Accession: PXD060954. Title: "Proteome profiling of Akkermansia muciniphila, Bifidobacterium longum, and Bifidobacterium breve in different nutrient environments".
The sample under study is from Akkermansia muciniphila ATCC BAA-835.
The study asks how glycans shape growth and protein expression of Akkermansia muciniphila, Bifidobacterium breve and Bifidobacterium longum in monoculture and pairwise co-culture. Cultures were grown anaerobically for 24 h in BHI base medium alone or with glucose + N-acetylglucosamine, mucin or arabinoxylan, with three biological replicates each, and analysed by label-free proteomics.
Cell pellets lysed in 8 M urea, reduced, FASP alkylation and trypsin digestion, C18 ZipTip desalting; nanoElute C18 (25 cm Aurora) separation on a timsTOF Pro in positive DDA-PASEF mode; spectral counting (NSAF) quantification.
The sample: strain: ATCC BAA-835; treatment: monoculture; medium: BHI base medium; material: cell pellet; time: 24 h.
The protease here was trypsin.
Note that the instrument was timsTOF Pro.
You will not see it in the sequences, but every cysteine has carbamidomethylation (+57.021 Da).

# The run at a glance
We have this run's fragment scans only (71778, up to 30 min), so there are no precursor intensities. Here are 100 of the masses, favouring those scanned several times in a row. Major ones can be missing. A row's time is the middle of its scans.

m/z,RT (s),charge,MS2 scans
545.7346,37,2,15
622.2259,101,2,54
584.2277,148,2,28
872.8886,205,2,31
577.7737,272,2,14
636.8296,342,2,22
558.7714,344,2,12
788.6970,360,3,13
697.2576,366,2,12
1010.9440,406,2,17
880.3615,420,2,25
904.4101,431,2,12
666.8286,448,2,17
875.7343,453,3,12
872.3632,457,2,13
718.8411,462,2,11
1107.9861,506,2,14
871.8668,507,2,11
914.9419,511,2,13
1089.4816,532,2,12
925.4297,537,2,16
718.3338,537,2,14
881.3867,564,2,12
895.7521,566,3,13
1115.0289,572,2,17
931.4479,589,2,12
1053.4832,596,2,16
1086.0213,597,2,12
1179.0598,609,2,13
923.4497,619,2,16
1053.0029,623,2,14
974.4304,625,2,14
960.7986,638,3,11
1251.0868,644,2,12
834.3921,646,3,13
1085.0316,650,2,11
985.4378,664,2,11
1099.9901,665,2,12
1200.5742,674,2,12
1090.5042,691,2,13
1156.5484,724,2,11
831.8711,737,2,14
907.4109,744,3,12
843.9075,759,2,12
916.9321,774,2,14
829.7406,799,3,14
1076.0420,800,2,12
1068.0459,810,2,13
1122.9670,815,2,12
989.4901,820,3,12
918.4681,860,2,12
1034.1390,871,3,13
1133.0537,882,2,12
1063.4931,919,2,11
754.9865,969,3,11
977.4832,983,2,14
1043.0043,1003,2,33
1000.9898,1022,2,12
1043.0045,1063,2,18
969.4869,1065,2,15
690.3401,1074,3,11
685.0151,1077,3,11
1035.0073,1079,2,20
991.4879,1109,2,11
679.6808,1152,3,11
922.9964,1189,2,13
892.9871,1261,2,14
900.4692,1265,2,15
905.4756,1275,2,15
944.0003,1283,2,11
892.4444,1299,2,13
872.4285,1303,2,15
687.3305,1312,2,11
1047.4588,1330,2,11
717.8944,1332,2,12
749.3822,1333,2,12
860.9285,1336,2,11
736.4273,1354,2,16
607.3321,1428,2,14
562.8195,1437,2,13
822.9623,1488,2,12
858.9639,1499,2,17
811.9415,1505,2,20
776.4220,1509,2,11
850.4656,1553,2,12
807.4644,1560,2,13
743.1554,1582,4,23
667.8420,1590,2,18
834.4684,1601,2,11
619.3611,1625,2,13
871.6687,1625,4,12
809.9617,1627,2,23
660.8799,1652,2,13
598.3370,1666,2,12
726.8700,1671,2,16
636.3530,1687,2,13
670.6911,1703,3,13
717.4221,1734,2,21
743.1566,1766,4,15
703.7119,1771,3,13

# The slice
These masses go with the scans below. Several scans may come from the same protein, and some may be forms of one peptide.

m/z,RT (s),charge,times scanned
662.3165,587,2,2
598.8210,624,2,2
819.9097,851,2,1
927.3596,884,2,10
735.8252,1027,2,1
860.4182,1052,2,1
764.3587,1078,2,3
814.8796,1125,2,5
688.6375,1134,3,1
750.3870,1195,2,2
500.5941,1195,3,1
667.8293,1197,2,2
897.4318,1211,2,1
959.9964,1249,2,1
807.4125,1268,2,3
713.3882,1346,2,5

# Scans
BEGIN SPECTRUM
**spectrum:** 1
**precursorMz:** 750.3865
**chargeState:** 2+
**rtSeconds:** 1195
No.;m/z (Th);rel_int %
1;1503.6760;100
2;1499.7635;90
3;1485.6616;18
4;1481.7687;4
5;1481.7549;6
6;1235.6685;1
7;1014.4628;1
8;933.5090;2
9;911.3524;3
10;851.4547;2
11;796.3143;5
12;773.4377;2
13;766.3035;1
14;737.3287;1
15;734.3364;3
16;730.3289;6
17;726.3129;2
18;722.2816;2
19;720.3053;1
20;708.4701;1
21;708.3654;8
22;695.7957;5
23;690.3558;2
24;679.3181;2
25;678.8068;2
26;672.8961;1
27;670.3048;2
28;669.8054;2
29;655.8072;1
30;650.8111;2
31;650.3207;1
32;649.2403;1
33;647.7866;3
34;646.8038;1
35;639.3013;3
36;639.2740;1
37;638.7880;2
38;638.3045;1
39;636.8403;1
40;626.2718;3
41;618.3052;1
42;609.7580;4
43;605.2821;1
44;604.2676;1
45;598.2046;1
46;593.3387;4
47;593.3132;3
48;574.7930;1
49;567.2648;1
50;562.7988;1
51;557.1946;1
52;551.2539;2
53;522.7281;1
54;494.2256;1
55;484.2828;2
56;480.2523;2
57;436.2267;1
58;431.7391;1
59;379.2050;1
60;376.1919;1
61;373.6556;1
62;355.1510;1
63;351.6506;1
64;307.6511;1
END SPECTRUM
Peak identities: y(5) 567.2648; y(7)++ 376.1919; b(4) 379.2050; b(5) 436.2267; b(6) 551.2539; b(7) 650.3207; b(9)++ 431.7391; b(10) 933.5090; parent 1499.7635
Proposed sequence: HGALGDVVLAMGTMK 0.90
Source protein: Glycosyl transferase family 9 (Amuc_0755, B2UQ56)

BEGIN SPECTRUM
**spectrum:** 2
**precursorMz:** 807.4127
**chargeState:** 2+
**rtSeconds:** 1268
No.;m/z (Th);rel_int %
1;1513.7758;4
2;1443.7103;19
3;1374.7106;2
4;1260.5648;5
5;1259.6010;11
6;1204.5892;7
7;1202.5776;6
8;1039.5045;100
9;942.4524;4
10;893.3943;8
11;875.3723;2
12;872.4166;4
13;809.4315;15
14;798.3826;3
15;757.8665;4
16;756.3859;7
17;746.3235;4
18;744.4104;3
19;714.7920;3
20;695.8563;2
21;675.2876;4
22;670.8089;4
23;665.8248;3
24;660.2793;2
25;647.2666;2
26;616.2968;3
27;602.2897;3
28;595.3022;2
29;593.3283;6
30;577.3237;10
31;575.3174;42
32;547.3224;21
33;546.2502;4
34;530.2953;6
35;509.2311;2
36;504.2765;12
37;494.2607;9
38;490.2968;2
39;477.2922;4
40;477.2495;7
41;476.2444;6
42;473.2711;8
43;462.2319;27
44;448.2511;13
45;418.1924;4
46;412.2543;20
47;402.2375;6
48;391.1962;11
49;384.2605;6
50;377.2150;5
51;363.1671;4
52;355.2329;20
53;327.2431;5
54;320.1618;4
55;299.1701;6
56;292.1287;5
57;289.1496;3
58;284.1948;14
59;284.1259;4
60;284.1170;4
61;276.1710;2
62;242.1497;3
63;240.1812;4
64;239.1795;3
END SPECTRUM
Peak identities: none made
Proposed sequence: none found

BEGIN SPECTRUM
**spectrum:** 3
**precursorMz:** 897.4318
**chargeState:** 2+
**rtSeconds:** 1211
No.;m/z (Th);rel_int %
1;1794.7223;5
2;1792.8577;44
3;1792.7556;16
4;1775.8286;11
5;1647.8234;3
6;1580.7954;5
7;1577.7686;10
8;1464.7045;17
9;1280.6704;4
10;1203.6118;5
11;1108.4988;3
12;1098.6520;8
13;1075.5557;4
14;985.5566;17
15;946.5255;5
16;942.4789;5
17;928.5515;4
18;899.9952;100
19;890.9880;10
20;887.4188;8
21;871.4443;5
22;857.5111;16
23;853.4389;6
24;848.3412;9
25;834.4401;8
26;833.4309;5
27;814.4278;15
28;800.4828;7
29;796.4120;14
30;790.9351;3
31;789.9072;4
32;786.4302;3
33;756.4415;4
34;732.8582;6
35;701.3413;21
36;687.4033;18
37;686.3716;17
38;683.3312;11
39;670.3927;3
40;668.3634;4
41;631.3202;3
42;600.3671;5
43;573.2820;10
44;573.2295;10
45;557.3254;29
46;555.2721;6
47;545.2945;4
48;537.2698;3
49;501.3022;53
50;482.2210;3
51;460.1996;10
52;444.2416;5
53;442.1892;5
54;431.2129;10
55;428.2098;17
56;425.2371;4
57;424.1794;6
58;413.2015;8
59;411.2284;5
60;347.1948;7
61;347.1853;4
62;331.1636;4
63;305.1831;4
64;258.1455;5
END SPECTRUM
Peak identities: y(3) 347.1948; y(5) 557.3254; y(6) 686.3716; y(7) 833.4309; y(8) 946.5255; y(9) 1075.5557; y(10) 1203.6118; y(12) 1464.7045; y(12)++ 732.8582; y(13) 1577.7686; b(4) 431.2129; b(7) 848.3412; b(9) 1108.4988; y(2)-H2O 258.1455; y(6)-H2O 668.3634; b(4)-H2O 413.2015; b(5)-H2O 573.2295
Proposed sequence: DTLTCQELFEPIAEK 0.99
Source protein: histidine kinase (Amuc_1727, B2UMI9)

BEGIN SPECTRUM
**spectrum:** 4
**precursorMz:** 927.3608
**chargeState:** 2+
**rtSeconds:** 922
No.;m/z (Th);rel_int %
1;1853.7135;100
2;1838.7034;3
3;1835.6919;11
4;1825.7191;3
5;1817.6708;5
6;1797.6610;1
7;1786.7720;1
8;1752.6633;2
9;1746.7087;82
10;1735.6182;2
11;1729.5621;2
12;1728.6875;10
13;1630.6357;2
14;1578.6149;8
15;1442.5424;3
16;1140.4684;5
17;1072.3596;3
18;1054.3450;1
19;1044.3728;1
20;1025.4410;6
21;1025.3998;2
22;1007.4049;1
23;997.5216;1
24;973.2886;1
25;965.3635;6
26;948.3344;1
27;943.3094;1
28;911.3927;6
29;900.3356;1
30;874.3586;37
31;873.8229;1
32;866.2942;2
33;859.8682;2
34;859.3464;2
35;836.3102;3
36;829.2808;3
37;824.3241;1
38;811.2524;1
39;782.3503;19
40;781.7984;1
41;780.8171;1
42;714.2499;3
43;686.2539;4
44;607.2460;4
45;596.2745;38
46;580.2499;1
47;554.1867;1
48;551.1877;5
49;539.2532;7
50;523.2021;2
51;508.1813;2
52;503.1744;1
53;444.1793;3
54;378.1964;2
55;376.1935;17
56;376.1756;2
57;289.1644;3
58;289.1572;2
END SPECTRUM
Peak identities: none made
Proposed sequence: unassigned

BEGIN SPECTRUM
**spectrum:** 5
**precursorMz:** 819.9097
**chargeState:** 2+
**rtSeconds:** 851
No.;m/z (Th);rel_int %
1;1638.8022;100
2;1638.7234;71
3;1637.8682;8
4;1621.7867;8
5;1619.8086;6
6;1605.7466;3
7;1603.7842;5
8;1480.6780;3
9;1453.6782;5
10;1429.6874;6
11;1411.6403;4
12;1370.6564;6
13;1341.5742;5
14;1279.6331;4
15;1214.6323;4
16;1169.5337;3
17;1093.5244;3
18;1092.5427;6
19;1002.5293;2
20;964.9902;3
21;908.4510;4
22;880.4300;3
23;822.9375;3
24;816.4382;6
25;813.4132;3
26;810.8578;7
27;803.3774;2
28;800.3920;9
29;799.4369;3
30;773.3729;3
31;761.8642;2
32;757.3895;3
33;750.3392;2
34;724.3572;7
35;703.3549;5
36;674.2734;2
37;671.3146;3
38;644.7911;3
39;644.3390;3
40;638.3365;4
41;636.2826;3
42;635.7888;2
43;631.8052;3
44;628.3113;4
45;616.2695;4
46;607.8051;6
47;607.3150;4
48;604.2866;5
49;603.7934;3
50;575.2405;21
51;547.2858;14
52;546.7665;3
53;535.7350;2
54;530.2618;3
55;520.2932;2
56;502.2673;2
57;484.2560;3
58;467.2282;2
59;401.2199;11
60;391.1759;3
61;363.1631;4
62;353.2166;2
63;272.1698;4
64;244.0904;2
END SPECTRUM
Peak identities: y(2) 272.1698; y(3) 401.2199; y(4) 530.2618; y(6) 724.3572; y(8) 908.4510; y(10) 1092.5427; y(10)++ 546.7665; y(11)++ 603.7934; b(5) 547.2858; b(6) 644.3390; b(8)-H2O 800.3920
Proposed sequence: LATFNPSSPPPEEPR 0.99
Source protein: histidine kinase (Amuc_1727, B2UMI9)

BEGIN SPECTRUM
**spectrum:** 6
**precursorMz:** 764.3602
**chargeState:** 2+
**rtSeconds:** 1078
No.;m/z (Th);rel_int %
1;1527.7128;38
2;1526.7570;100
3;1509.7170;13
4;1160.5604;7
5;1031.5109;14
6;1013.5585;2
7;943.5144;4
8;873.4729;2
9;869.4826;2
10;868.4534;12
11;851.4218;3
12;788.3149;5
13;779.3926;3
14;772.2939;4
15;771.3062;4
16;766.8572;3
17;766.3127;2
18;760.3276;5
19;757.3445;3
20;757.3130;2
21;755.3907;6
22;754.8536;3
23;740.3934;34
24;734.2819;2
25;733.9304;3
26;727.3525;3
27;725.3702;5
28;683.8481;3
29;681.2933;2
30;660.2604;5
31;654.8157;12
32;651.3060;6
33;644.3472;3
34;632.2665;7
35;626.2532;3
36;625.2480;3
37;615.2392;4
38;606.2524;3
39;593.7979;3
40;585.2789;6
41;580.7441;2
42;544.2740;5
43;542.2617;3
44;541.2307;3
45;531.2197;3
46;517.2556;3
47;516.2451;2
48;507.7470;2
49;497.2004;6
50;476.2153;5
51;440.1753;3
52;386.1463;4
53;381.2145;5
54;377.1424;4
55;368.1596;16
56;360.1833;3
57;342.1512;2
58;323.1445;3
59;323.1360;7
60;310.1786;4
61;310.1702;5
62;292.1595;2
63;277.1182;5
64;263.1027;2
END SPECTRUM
Peak identities: y(2) 310.1786; y(3) 381.2145; y(4) 544.2740; y(6) 740.3934; y(7) 868.4534; y(8) 1031.5109; y(9) 1160.5604; b(3) 368.1596; b(4) 497.2004; b(5) 660.2604; b(6) 788.3149; y(7)-NH3 851.4218; y(8)-NH3++ 507.7470; b(6)-NH3 771.3062; a(5) 632.2665; a(6) 760.3276; parent 1527.7128
Proposed sequence: GYFEYQPVYAYK 0.99
Source protein: histidine kinase (Amuc_1727, B2UMI9)

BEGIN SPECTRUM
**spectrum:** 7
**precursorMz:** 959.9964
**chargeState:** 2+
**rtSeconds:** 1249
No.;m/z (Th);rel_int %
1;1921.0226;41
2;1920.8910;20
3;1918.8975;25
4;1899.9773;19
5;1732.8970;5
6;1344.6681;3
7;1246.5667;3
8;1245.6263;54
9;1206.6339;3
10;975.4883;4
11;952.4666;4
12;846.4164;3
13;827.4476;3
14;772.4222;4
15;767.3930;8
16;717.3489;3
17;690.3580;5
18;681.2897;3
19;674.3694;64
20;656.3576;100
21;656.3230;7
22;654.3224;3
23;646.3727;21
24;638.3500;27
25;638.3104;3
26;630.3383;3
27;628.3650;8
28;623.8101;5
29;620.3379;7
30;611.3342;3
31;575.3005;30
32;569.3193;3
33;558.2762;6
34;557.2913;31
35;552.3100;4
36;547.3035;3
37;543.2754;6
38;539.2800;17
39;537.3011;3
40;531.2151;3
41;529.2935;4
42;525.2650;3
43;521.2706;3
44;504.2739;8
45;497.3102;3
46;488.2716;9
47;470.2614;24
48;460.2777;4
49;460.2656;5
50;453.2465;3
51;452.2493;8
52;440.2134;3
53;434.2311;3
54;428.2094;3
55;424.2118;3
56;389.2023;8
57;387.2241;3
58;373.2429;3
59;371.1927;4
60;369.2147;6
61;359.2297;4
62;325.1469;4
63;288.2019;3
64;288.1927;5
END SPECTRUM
Peak identities: y(2) 288.2019; y(4) 504.2739; y(5) 690.3580; y(11) 1245.6263; y(12) 1344.6681; y(16) 1732.8970; b(4) 387.2241; b(5) 488.2716; b(6) 575.3005; b(7) 674.3694; b(4)-H2O 369.2147; b(5)-H2O 470.2614; b(6)-H2O 557.2913; b(7)-H2O 656.3576; a(4) 359.2297; a(5) 460.2777; a(6) 547.3035; a(7) 646.3727; int SVPS 371.1927; int SSLT 389.2023
Proposed sequence: VSSLTSVPSSGNLWTDIR 0.90
Source protein: histidine kinase (Amuc_1727, B2UMI9)

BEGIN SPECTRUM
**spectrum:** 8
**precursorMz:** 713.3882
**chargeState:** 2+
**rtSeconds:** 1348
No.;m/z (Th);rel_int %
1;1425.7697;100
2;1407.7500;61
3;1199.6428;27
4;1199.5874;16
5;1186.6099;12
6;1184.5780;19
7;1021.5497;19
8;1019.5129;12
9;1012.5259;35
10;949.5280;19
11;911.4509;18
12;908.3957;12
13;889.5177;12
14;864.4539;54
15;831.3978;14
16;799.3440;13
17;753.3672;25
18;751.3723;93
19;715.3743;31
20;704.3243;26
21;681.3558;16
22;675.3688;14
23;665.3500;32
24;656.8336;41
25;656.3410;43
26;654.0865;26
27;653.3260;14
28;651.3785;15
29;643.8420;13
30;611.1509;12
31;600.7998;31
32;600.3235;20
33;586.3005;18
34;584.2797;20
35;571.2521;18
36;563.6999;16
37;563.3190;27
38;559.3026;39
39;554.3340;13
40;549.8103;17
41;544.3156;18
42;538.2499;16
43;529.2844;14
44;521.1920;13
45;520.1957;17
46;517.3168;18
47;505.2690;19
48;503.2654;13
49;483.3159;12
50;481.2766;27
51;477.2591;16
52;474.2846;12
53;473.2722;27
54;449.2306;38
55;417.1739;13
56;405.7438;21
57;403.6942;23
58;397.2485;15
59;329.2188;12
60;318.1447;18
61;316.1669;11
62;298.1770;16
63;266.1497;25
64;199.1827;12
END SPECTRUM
Peak identities: y(4) 503.2654; y(6) 751.3723; y(7) 864.4539; y(10) 1199.5874; b(4)-H2O 397.2485; b(5)-H2O 544.3156; a(2) 199.1827; parent 1425.7697
Proposed sequence: LLTSFITFEQAR 0.90
Source protein: histidine kinase (Amuc_1727, B2UMI9)

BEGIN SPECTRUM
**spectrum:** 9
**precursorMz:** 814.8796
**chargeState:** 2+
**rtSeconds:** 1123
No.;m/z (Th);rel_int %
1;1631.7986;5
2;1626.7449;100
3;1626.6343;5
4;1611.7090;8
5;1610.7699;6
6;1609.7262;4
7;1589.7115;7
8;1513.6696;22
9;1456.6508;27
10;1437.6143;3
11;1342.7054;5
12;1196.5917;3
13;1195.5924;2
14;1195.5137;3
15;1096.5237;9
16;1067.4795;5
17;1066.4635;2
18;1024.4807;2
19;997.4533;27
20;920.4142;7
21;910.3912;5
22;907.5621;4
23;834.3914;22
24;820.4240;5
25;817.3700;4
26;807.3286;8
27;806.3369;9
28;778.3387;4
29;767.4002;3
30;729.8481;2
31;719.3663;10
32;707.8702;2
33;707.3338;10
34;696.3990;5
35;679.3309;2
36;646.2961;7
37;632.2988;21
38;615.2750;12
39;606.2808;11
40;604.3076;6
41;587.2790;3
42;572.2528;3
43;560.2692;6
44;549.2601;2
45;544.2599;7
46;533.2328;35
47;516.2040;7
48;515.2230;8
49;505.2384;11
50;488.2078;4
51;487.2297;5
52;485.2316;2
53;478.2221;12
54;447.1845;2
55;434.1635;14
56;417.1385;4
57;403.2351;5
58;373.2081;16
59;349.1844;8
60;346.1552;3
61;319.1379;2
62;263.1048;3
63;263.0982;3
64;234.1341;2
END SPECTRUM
Peak identities: y(3) 349.1844; y(4) 478.2221; y(5) 606.2808; y(6) 719.3663; y(7) 834.3914; y(8) 997.4533; y(9) 1096.5237; y(10) 1195.5924; b(3) 319.1379; b(4) 434.1635; b(5) 533.2328; b(6) 632.2988; b(8) 910.3912; y(7)-NH3 817.3700; b(4)-NH3 417.1385; b(5)-H2O 515.2230; b(5)-NH3 516.2040; b(6)-NH3 615.2750; b(7)-NH3 778.3387; b(13)-NH3 1437.6143; a(5) 505.2384; a(6) 604.3076; y(10) iso1 1196.5917
Proposed sequence: GNFDVVYDLQESSR 0.98
Source protein: Glycosyl transferase family 9 (Amuc_0755, B2UQ56)
Further peaks fit a co-eluting peptide: LGPYEFICTGDPEK (2+), giving y(3) 373.2081; b(5) 560.2692; b(6) 707.3338; b(7) 820.4240

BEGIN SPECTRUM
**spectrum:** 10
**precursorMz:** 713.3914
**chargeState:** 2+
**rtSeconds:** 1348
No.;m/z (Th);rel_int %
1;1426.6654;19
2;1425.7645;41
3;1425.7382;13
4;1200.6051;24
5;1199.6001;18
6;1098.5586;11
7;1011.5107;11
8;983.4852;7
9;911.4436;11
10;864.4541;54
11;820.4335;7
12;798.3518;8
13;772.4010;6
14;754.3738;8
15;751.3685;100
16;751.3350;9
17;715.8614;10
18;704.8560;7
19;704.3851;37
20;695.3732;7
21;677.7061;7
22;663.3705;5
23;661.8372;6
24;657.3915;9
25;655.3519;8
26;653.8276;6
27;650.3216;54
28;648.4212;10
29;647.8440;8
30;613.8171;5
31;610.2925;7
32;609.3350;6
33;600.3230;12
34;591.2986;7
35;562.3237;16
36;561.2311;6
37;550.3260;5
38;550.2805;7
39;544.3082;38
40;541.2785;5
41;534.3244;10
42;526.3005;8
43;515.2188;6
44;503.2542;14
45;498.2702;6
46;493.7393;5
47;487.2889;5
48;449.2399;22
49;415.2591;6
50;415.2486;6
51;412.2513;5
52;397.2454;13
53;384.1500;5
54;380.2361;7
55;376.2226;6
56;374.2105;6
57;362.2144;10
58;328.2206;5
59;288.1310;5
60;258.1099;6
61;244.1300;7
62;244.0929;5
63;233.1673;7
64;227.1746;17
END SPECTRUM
Same precursor as scan 8 and at about the same time. Recurring here: that scan's y(4), y(6), y(7) and y(10).
Peak identities: y(3) 374.2105; y(4) 503.2542; y(5) 650.3216; y(6) 751.3685; y(7) 864.4541; y(8) 1011.5107; y(9) 1098.5586; y(10) 1199.6001; b(2) 227.1746; b(3) 328.2206; b(4) 415.2591; b(5) 562.3237; y(10)-H2O++ 591.2986; y(11)-H2O++ 647.8440; b(4)-H2O 397.2454; b(5)-H2O 544.3082; b(6)-H2O 657.3915; a(5) 534.3244; parent-H2O++ 704.3851; parent 1425.7645; int LTSF 449.2399; y(10) iso1 1200.6051
Proposed sequence: LLTSFITFEQAR 0.99
Source protein: histidine kinase (Amuc_1727, B2UMI9)

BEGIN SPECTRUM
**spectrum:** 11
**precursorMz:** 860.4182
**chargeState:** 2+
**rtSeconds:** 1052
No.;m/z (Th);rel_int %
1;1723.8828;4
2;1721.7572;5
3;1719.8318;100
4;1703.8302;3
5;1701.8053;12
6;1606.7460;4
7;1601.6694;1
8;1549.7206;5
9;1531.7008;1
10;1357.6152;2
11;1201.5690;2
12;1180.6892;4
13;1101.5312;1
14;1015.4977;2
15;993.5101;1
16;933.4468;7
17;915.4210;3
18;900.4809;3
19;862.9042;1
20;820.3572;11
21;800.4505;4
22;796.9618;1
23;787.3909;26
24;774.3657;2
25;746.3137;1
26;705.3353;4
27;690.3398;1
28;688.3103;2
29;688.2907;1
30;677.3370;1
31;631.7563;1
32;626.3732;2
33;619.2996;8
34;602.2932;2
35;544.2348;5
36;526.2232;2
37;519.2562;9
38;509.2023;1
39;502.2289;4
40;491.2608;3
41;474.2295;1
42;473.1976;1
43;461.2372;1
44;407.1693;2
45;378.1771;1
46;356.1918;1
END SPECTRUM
Peak identities: y(4) 461.2372; y(6) 619.2996; y(7) 690.3398; y(8) 787.3909; y(9) 900.4809; y(10) 1015.4977; y(11) 1201.5690; y(14) 1549.7206; y(15) 1606.7460; b(4) 356.1918; b(5) 519.2562; b(6) 705.3353; b(7) 820.3572; b(8) 933.4468; b(10) 1101.5312; y(14)-H2O 1531.7008; b(5)-NH3 502.2289; b(6)-NH3 688.3103; b(8)-H2O 915.4210; a(5) 491.2608; a(6) 677.3370; parent 1719.8318; int GYW 407.1693
Proposed sequence: LGQGYWDLPAGTQGEK 0.99
Source protein: ErfK/YbiS/YcfS/YnhG family protein (Amuc_2111, B2UPP2)

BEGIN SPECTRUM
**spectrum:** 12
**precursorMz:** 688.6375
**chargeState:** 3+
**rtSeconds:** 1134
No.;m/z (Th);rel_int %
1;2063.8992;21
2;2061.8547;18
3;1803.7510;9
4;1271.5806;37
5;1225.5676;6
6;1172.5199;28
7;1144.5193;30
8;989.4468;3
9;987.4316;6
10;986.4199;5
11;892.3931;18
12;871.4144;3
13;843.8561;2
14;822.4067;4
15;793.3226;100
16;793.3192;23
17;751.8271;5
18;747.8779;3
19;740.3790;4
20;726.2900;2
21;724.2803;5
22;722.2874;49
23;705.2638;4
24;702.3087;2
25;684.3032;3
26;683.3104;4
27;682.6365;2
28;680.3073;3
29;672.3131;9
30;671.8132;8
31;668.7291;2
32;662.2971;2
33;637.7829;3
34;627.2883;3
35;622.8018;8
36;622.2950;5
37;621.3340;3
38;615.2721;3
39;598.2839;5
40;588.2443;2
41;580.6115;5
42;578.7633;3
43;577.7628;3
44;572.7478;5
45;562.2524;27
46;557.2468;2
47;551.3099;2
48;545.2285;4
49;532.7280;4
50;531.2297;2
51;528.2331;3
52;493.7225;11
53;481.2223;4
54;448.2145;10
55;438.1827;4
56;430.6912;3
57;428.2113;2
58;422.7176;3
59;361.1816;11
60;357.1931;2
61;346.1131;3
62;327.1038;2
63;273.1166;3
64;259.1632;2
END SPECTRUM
Peak identities: y(3) 361.1816; y(4) 448.2145; y(5) 562.2524; y(6) 722.2874; y(7) 793.3226; y(8) 892.3931; y(15) 1803.7510; b(6) 740.3790; b(7) 871.4144; b(8)++ 493.7225; b(9) 1172.5199; b(10) 1271.5806; b(11)++ 671.8132; b(12)++ 751.8271; y(5)-NH3 545.2285; y(5)-NH3++ 273.1166; y(6)-NH3 705.2638; y(8)-NH3++ 438.1827; y(9)-NH3++ 531.2297; y(10)-H2O++ 588.2443; b(9)-H2O++ 577.7628; b(10)-H2O++ 627.2883; b(14)-NH3++ 843.8561; a(9) 1144.5193; parent-H2O+++ 682.6365; parent 2063.8992; int WVA 357.1931; b(11)++ iso1 672.3131
Proposed sequence: FLLNHDMDWVACNSGER 0.99
Source protein: Glycosyl transferase family 9 (Amuc_0755, B2UQ56)

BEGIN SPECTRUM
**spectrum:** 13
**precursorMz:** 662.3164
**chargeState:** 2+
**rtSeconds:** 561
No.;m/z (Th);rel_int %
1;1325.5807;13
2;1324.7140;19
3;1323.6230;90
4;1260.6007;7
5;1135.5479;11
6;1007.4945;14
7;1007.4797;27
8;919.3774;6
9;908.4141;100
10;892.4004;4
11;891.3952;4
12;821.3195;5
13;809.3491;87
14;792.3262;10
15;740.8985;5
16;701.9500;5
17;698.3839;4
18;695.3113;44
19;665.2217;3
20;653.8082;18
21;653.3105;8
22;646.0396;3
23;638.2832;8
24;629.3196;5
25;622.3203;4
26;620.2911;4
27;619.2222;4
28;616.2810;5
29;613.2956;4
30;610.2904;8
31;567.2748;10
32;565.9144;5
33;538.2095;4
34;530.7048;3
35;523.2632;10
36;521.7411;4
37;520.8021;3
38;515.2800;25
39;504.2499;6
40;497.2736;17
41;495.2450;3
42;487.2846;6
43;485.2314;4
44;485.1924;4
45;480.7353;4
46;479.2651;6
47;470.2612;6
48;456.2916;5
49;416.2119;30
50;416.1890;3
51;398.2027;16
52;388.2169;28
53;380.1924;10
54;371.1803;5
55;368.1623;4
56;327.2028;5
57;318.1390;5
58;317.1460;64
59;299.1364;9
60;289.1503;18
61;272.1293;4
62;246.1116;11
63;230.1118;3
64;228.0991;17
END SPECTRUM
Peak identities: y(4) 523.2632; y(5) 638.2832; y(6) 695.3113; y(7) 809.3491; y(8) 908.4141; y(9) 1007.4945; y(9)++ 504.2499; y(11) 1135.5479; b(3) 246.1116; b(4) 317.1460; b(5) 416.2119; b(6) 515.2800; b(7) 629.3196; y(7)-NH3 792.3262; y(8)-NH3 891.3952; y(9)-H2O++ 495.2450; y(12)-NH3++ 610.2904; b(3)-H2O 228.0991; b(4)-H2O 299.1364; b(5)-H2O 398.2027; b(6)-H2O 497.2736; a(4) 289.1503; a(5) 388.2169; a(6) 487.2846; parent-H2O++ 653.3105; parent-NH3++ 653.8082; parent 1323.6230; int TGA 230.1118; int GAVV 327.2028; y(8)-NH3 iso1 892.4004
Proposed sequence: STGAVVNGDYNAR 0.99
Source protein: ErfK/YbiS/YcfS/YnhG family protein (Amuc_2111, B2UPP2)

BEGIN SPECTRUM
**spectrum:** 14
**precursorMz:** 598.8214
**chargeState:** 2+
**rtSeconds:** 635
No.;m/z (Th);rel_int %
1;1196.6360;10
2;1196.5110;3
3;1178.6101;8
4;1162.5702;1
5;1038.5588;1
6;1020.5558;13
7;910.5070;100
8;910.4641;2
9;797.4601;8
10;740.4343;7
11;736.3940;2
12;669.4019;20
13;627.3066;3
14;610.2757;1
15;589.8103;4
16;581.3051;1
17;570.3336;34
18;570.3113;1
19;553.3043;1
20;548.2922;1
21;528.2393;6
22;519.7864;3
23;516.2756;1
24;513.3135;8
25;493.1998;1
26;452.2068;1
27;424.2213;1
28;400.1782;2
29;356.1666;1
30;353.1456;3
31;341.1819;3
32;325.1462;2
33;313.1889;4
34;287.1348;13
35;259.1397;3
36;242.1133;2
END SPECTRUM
Peak identities: none made
Proposed sequence: none found

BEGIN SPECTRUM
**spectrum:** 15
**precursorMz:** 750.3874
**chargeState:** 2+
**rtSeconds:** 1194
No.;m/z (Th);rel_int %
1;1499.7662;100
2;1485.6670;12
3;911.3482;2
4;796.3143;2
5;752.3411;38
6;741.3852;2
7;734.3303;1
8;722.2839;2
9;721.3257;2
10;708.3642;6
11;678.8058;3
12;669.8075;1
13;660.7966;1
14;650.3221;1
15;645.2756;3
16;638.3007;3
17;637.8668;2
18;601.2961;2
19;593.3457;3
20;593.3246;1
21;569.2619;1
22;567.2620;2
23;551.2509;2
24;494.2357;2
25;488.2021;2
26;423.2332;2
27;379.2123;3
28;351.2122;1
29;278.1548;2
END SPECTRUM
The same precursor as scan 1 and at about the same time. The peaks in common include scan 1's b(4), b(6), b(7) and y(5).
Peak identities: y(2) 278.1548; y(5) 567.2620; y(6) 638.3007; b(4) 379.2123; b(6) 551.2509; b(7) 650.3221; a(4) 351.2122; parent-H2O++ 741.3852; parent 1499.7662
Proposed sequence: HGALGDVVLAMGTMK 0.90
Source protein: Glycosyl transferase family 9 (Amuc_0755, B2UQ56)

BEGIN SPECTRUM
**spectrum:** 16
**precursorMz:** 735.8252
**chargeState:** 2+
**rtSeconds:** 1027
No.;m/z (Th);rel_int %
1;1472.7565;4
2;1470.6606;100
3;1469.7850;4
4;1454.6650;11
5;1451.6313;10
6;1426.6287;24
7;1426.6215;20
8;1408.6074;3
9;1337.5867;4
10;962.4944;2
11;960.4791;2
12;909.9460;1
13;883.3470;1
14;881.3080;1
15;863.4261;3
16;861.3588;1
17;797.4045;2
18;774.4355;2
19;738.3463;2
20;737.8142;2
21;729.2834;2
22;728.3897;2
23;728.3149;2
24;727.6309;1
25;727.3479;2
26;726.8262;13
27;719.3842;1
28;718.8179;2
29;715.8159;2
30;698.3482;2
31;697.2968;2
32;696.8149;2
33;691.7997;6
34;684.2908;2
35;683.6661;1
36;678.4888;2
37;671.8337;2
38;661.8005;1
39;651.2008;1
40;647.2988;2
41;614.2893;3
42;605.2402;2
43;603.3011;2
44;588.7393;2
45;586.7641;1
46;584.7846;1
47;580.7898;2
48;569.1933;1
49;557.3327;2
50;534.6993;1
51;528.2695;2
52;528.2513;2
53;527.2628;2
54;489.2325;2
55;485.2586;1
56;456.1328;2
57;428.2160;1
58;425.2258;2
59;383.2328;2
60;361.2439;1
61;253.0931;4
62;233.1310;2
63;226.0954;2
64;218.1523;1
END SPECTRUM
Peak identities: none made
Proposed sequence: unknown

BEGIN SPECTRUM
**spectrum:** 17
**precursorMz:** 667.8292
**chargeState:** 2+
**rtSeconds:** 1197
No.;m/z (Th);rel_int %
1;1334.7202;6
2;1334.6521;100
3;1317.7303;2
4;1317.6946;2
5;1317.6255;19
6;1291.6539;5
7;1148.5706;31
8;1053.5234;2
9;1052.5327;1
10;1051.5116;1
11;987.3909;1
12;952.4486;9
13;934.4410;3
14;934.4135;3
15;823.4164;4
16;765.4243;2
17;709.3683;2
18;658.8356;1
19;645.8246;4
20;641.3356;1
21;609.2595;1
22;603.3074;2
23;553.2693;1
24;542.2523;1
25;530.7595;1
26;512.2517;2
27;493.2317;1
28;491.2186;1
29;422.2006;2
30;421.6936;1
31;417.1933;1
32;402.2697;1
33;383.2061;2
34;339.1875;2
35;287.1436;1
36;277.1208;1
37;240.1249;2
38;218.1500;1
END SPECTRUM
Peak identities: y(2) 218.1500; y(4) 402.2697; y(6) 709.3683; y(7) 823.4164; y(8) 952.4486; y(9) 1051.5116; y(10) 1148.5706; b(3) 383.2061; b(4) 512.2517; y(8)-H2O 934.4410; b(5)-NH3 609.2595; b(8)-NH3 987.3909; parent-H2O++ 658.8356; parent 1334.6521
Proposed sequence: WPVENFCALAK 0.99
Source protein: Glycosyl transferase family 9 (Amuc_0755, B2UQ56)

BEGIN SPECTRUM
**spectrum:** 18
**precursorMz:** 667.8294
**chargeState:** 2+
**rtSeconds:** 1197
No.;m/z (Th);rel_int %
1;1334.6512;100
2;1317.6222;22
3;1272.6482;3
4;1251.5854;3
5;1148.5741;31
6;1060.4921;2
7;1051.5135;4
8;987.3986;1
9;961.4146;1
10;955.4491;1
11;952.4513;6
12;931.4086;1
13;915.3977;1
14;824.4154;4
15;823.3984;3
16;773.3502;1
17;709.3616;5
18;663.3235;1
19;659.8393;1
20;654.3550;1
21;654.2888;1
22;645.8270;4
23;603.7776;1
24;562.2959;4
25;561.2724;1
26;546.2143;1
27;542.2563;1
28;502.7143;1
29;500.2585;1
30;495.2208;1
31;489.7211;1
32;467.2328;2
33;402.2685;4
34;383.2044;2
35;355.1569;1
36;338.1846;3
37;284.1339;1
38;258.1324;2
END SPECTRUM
Same precursor as scan 17 and at about the same time. Shared peaks include that scan's b(3), y(4), y(6), y(7), y(8), y(9) and y(10).
Peak identities: y(4) 402.2685; y(5) 562.2959; y(6) 709.3616; y(7) 823.3984; y(8) 952.4513; y(9) 1051.5135; y(10) 1148.5741; b(2) 284.1339; b(3) 383.2044; b(6) 773.3502; b(8)-NH3 987.3986; parent 1334.6512
Proposed sequence: WPVENFCALAK 0.99
Source protein: Glycosyl transferase family 9 (Amuc_0755, B2UQ56)

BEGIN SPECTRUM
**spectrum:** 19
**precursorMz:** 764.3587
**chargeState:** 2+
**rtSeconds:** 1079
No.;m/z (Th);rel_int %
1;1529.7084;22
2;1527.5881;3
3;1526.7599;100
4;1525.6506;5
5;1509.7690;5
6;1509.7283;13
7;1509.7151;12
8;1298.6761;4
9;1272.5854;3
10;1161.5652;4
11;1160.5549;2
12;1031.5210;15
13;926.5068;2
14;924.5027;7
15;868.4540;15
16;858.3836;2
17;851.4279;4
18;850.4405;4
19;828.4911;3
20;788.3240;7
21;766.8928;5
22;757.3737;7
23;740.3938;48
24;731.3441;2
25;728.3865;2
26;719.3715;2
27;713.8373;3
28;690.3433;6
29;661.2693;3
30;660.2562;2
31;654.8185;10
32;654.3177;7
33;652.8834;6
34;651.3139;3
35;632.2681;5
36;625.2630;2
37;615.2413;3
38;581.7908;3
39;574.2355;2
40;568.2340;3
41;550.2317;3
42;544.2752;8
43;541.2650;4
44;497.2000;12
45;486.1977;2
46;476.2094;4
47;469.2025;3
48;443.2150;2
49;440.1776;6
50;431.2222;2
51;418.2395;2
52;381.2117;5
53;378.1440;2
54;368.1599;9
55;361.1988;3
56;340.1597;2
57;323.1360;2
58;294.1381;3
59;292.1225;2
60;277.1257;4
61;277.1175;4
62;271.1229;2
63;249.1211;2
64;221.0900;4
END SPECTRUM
Same precursor as scan 6 and at about the same time. Shared peaks include scan 6's b(5), b(6), y(3), y(4), y(6), y(7), y(8) and y(9).
Peak identities: y(3) 381.2117; y(4) 544.2752; y(6) 740.3938; y(7) 868.4540; y(8) 1031.5210; y(9) 1160.5549; y(10)++ 654.3177; b(2) 221.0900; b(3) 368.1599; b(4) 497.2000; b(5) 660.2562; b(6) 788.3240; y(7)-NH3 851.4279; a(3) 340.1597; a(5) 632.2681; int YFE 440.1776; int FEYQ 568.2340; y(10)++ iso1 654.8185
Proposed sequence: GYFEYQPVYAYK 0.99
Source protein: histidine kinase (Amuc_1727, B2UMI9)

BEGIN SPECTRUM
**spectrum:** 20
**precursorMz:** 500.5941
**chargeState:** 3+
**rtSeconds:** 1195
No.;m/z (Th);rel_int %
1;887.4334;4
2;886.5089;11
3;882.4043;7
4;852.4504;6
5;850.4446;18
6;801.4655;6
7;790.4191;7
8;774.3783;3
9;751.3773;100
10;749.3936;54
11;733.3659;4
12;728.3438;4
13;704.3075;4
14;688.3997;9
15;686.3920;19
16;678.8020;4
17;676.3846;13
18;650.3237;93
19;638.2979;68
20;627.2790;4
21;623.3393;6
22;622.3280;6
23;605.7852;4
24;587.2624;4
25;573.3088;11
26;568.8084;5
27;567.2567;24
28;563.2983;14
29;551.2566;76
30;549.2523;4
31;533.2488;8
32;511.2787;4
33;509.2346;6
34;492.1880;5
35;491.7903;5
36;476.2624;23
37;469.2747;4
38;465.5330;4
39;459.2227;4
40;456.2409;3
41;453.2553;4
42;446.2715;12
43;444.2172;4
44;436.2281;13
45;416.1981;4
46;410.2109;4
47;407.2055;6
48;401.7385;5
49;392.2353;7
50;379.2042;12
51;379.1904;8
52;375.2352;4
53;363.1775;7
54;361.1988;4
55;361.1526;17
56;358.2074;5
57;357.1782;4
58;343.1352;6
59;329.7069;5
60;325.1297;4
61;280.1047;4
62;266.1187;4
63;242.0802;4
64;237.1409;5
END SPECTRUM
Same neutral mass as scan 15, at another charge and at about the same time. Shared peaks include that scan's b(4), b(6), b(7), y(5) and y(6).
Peak identities: y(5) 567.2567; y(6) 638.2979; y(7) 751.3773; y(8) 850.4446; b(3) 266.1187; b(4) 379.2042; b(5) 436.2281; b(6) 551.2566; b(7) 650.3237; b(8) 749.3936; y(5)-H2O 549.2523; y(7)-H2O 733.3659; b(4)-H2O 361.1988; b(6)-H2O 533.2488; a(7) 622.3280; int AMGT 361.1526
Proposed sequence: HGALGDVVLAMGTMK 0.99
Source protein: Glycosyl transferase family 9 (Amuc_0755, B2UQ56)

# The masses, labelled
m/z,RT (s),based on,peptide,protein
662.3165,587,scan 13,STGAVVNGDYNAR,ErfK/YbiS/YcfS/YnhG family protein (B2UPP2)
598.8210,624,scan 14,unlabelled,-
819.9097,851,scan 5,LATFNPSSPPPEEPR,histidine kinase (B2UMI9)
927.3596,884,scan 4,unlabelled,-
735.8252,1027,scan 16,unlabelled,-
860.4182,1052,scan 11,LGQGYWDLPAGTQGEK,ErfK/YbiS/YcfS/YnhG family protein (B2UPP2)
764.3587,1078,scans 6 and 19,GYFEYQPVYAYK,histidine kinase (B2UMI9)
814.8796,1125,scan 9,GNFDVVYDLQESSR,Glycosyl transferase family 9 (B2UQ56)
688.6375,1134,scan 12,FLLNHDMDWVACNSGER,Glycosyl transferase family 9 (B2UQ56)
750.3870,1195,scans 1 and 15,HGALGDVVLAMGTMK,Glycosyl transferase family 9 (B2UQ56)
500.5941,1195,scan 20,HGALGDVVLAMGTMK,Glycosyl transferase family 9 (B2UQ56)
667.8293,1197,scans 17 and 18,WPVENFCALAK,Glycosyl transferase family 9 (B2UQ56)
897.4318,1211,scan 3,DTLTCQELFEPIAEK,histidine kinase (B2UMI9)
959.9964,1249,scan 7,VSSLTSVPSSGNLWTDIR,histidine kinase (B2UMI9)
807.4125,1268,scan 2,unlabelled,-
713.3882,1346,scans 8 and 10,LLTSFITFEQAR,histidine kinase (B2UMI9)

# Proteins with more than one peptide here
- Scans 1, 9, 12, 15, 17, 18 and 20: 4 peptides of Glycosyl transferase family 9 (Amuc_0755, B2UQ56). These scans cover residues 11-25, 81-94, 105-121 and 182-192 of its 324 residues.
- Scans 3, 5, 6, 7, 8, 10 and 19: 5 peptides of histidine kinase (Amuc_1727, B2UMI9). These scans cover residues 58-81, 149-166, 243-257 and 392-406 of its 545 residues.
- Scans 11 and 13: 2 peptides of ErfK/YbiS/YcfS/YnhG family protein (Amuc_2111, B2UPP2). These scans cover residues 63-78 and 138-150 of its 215 residues.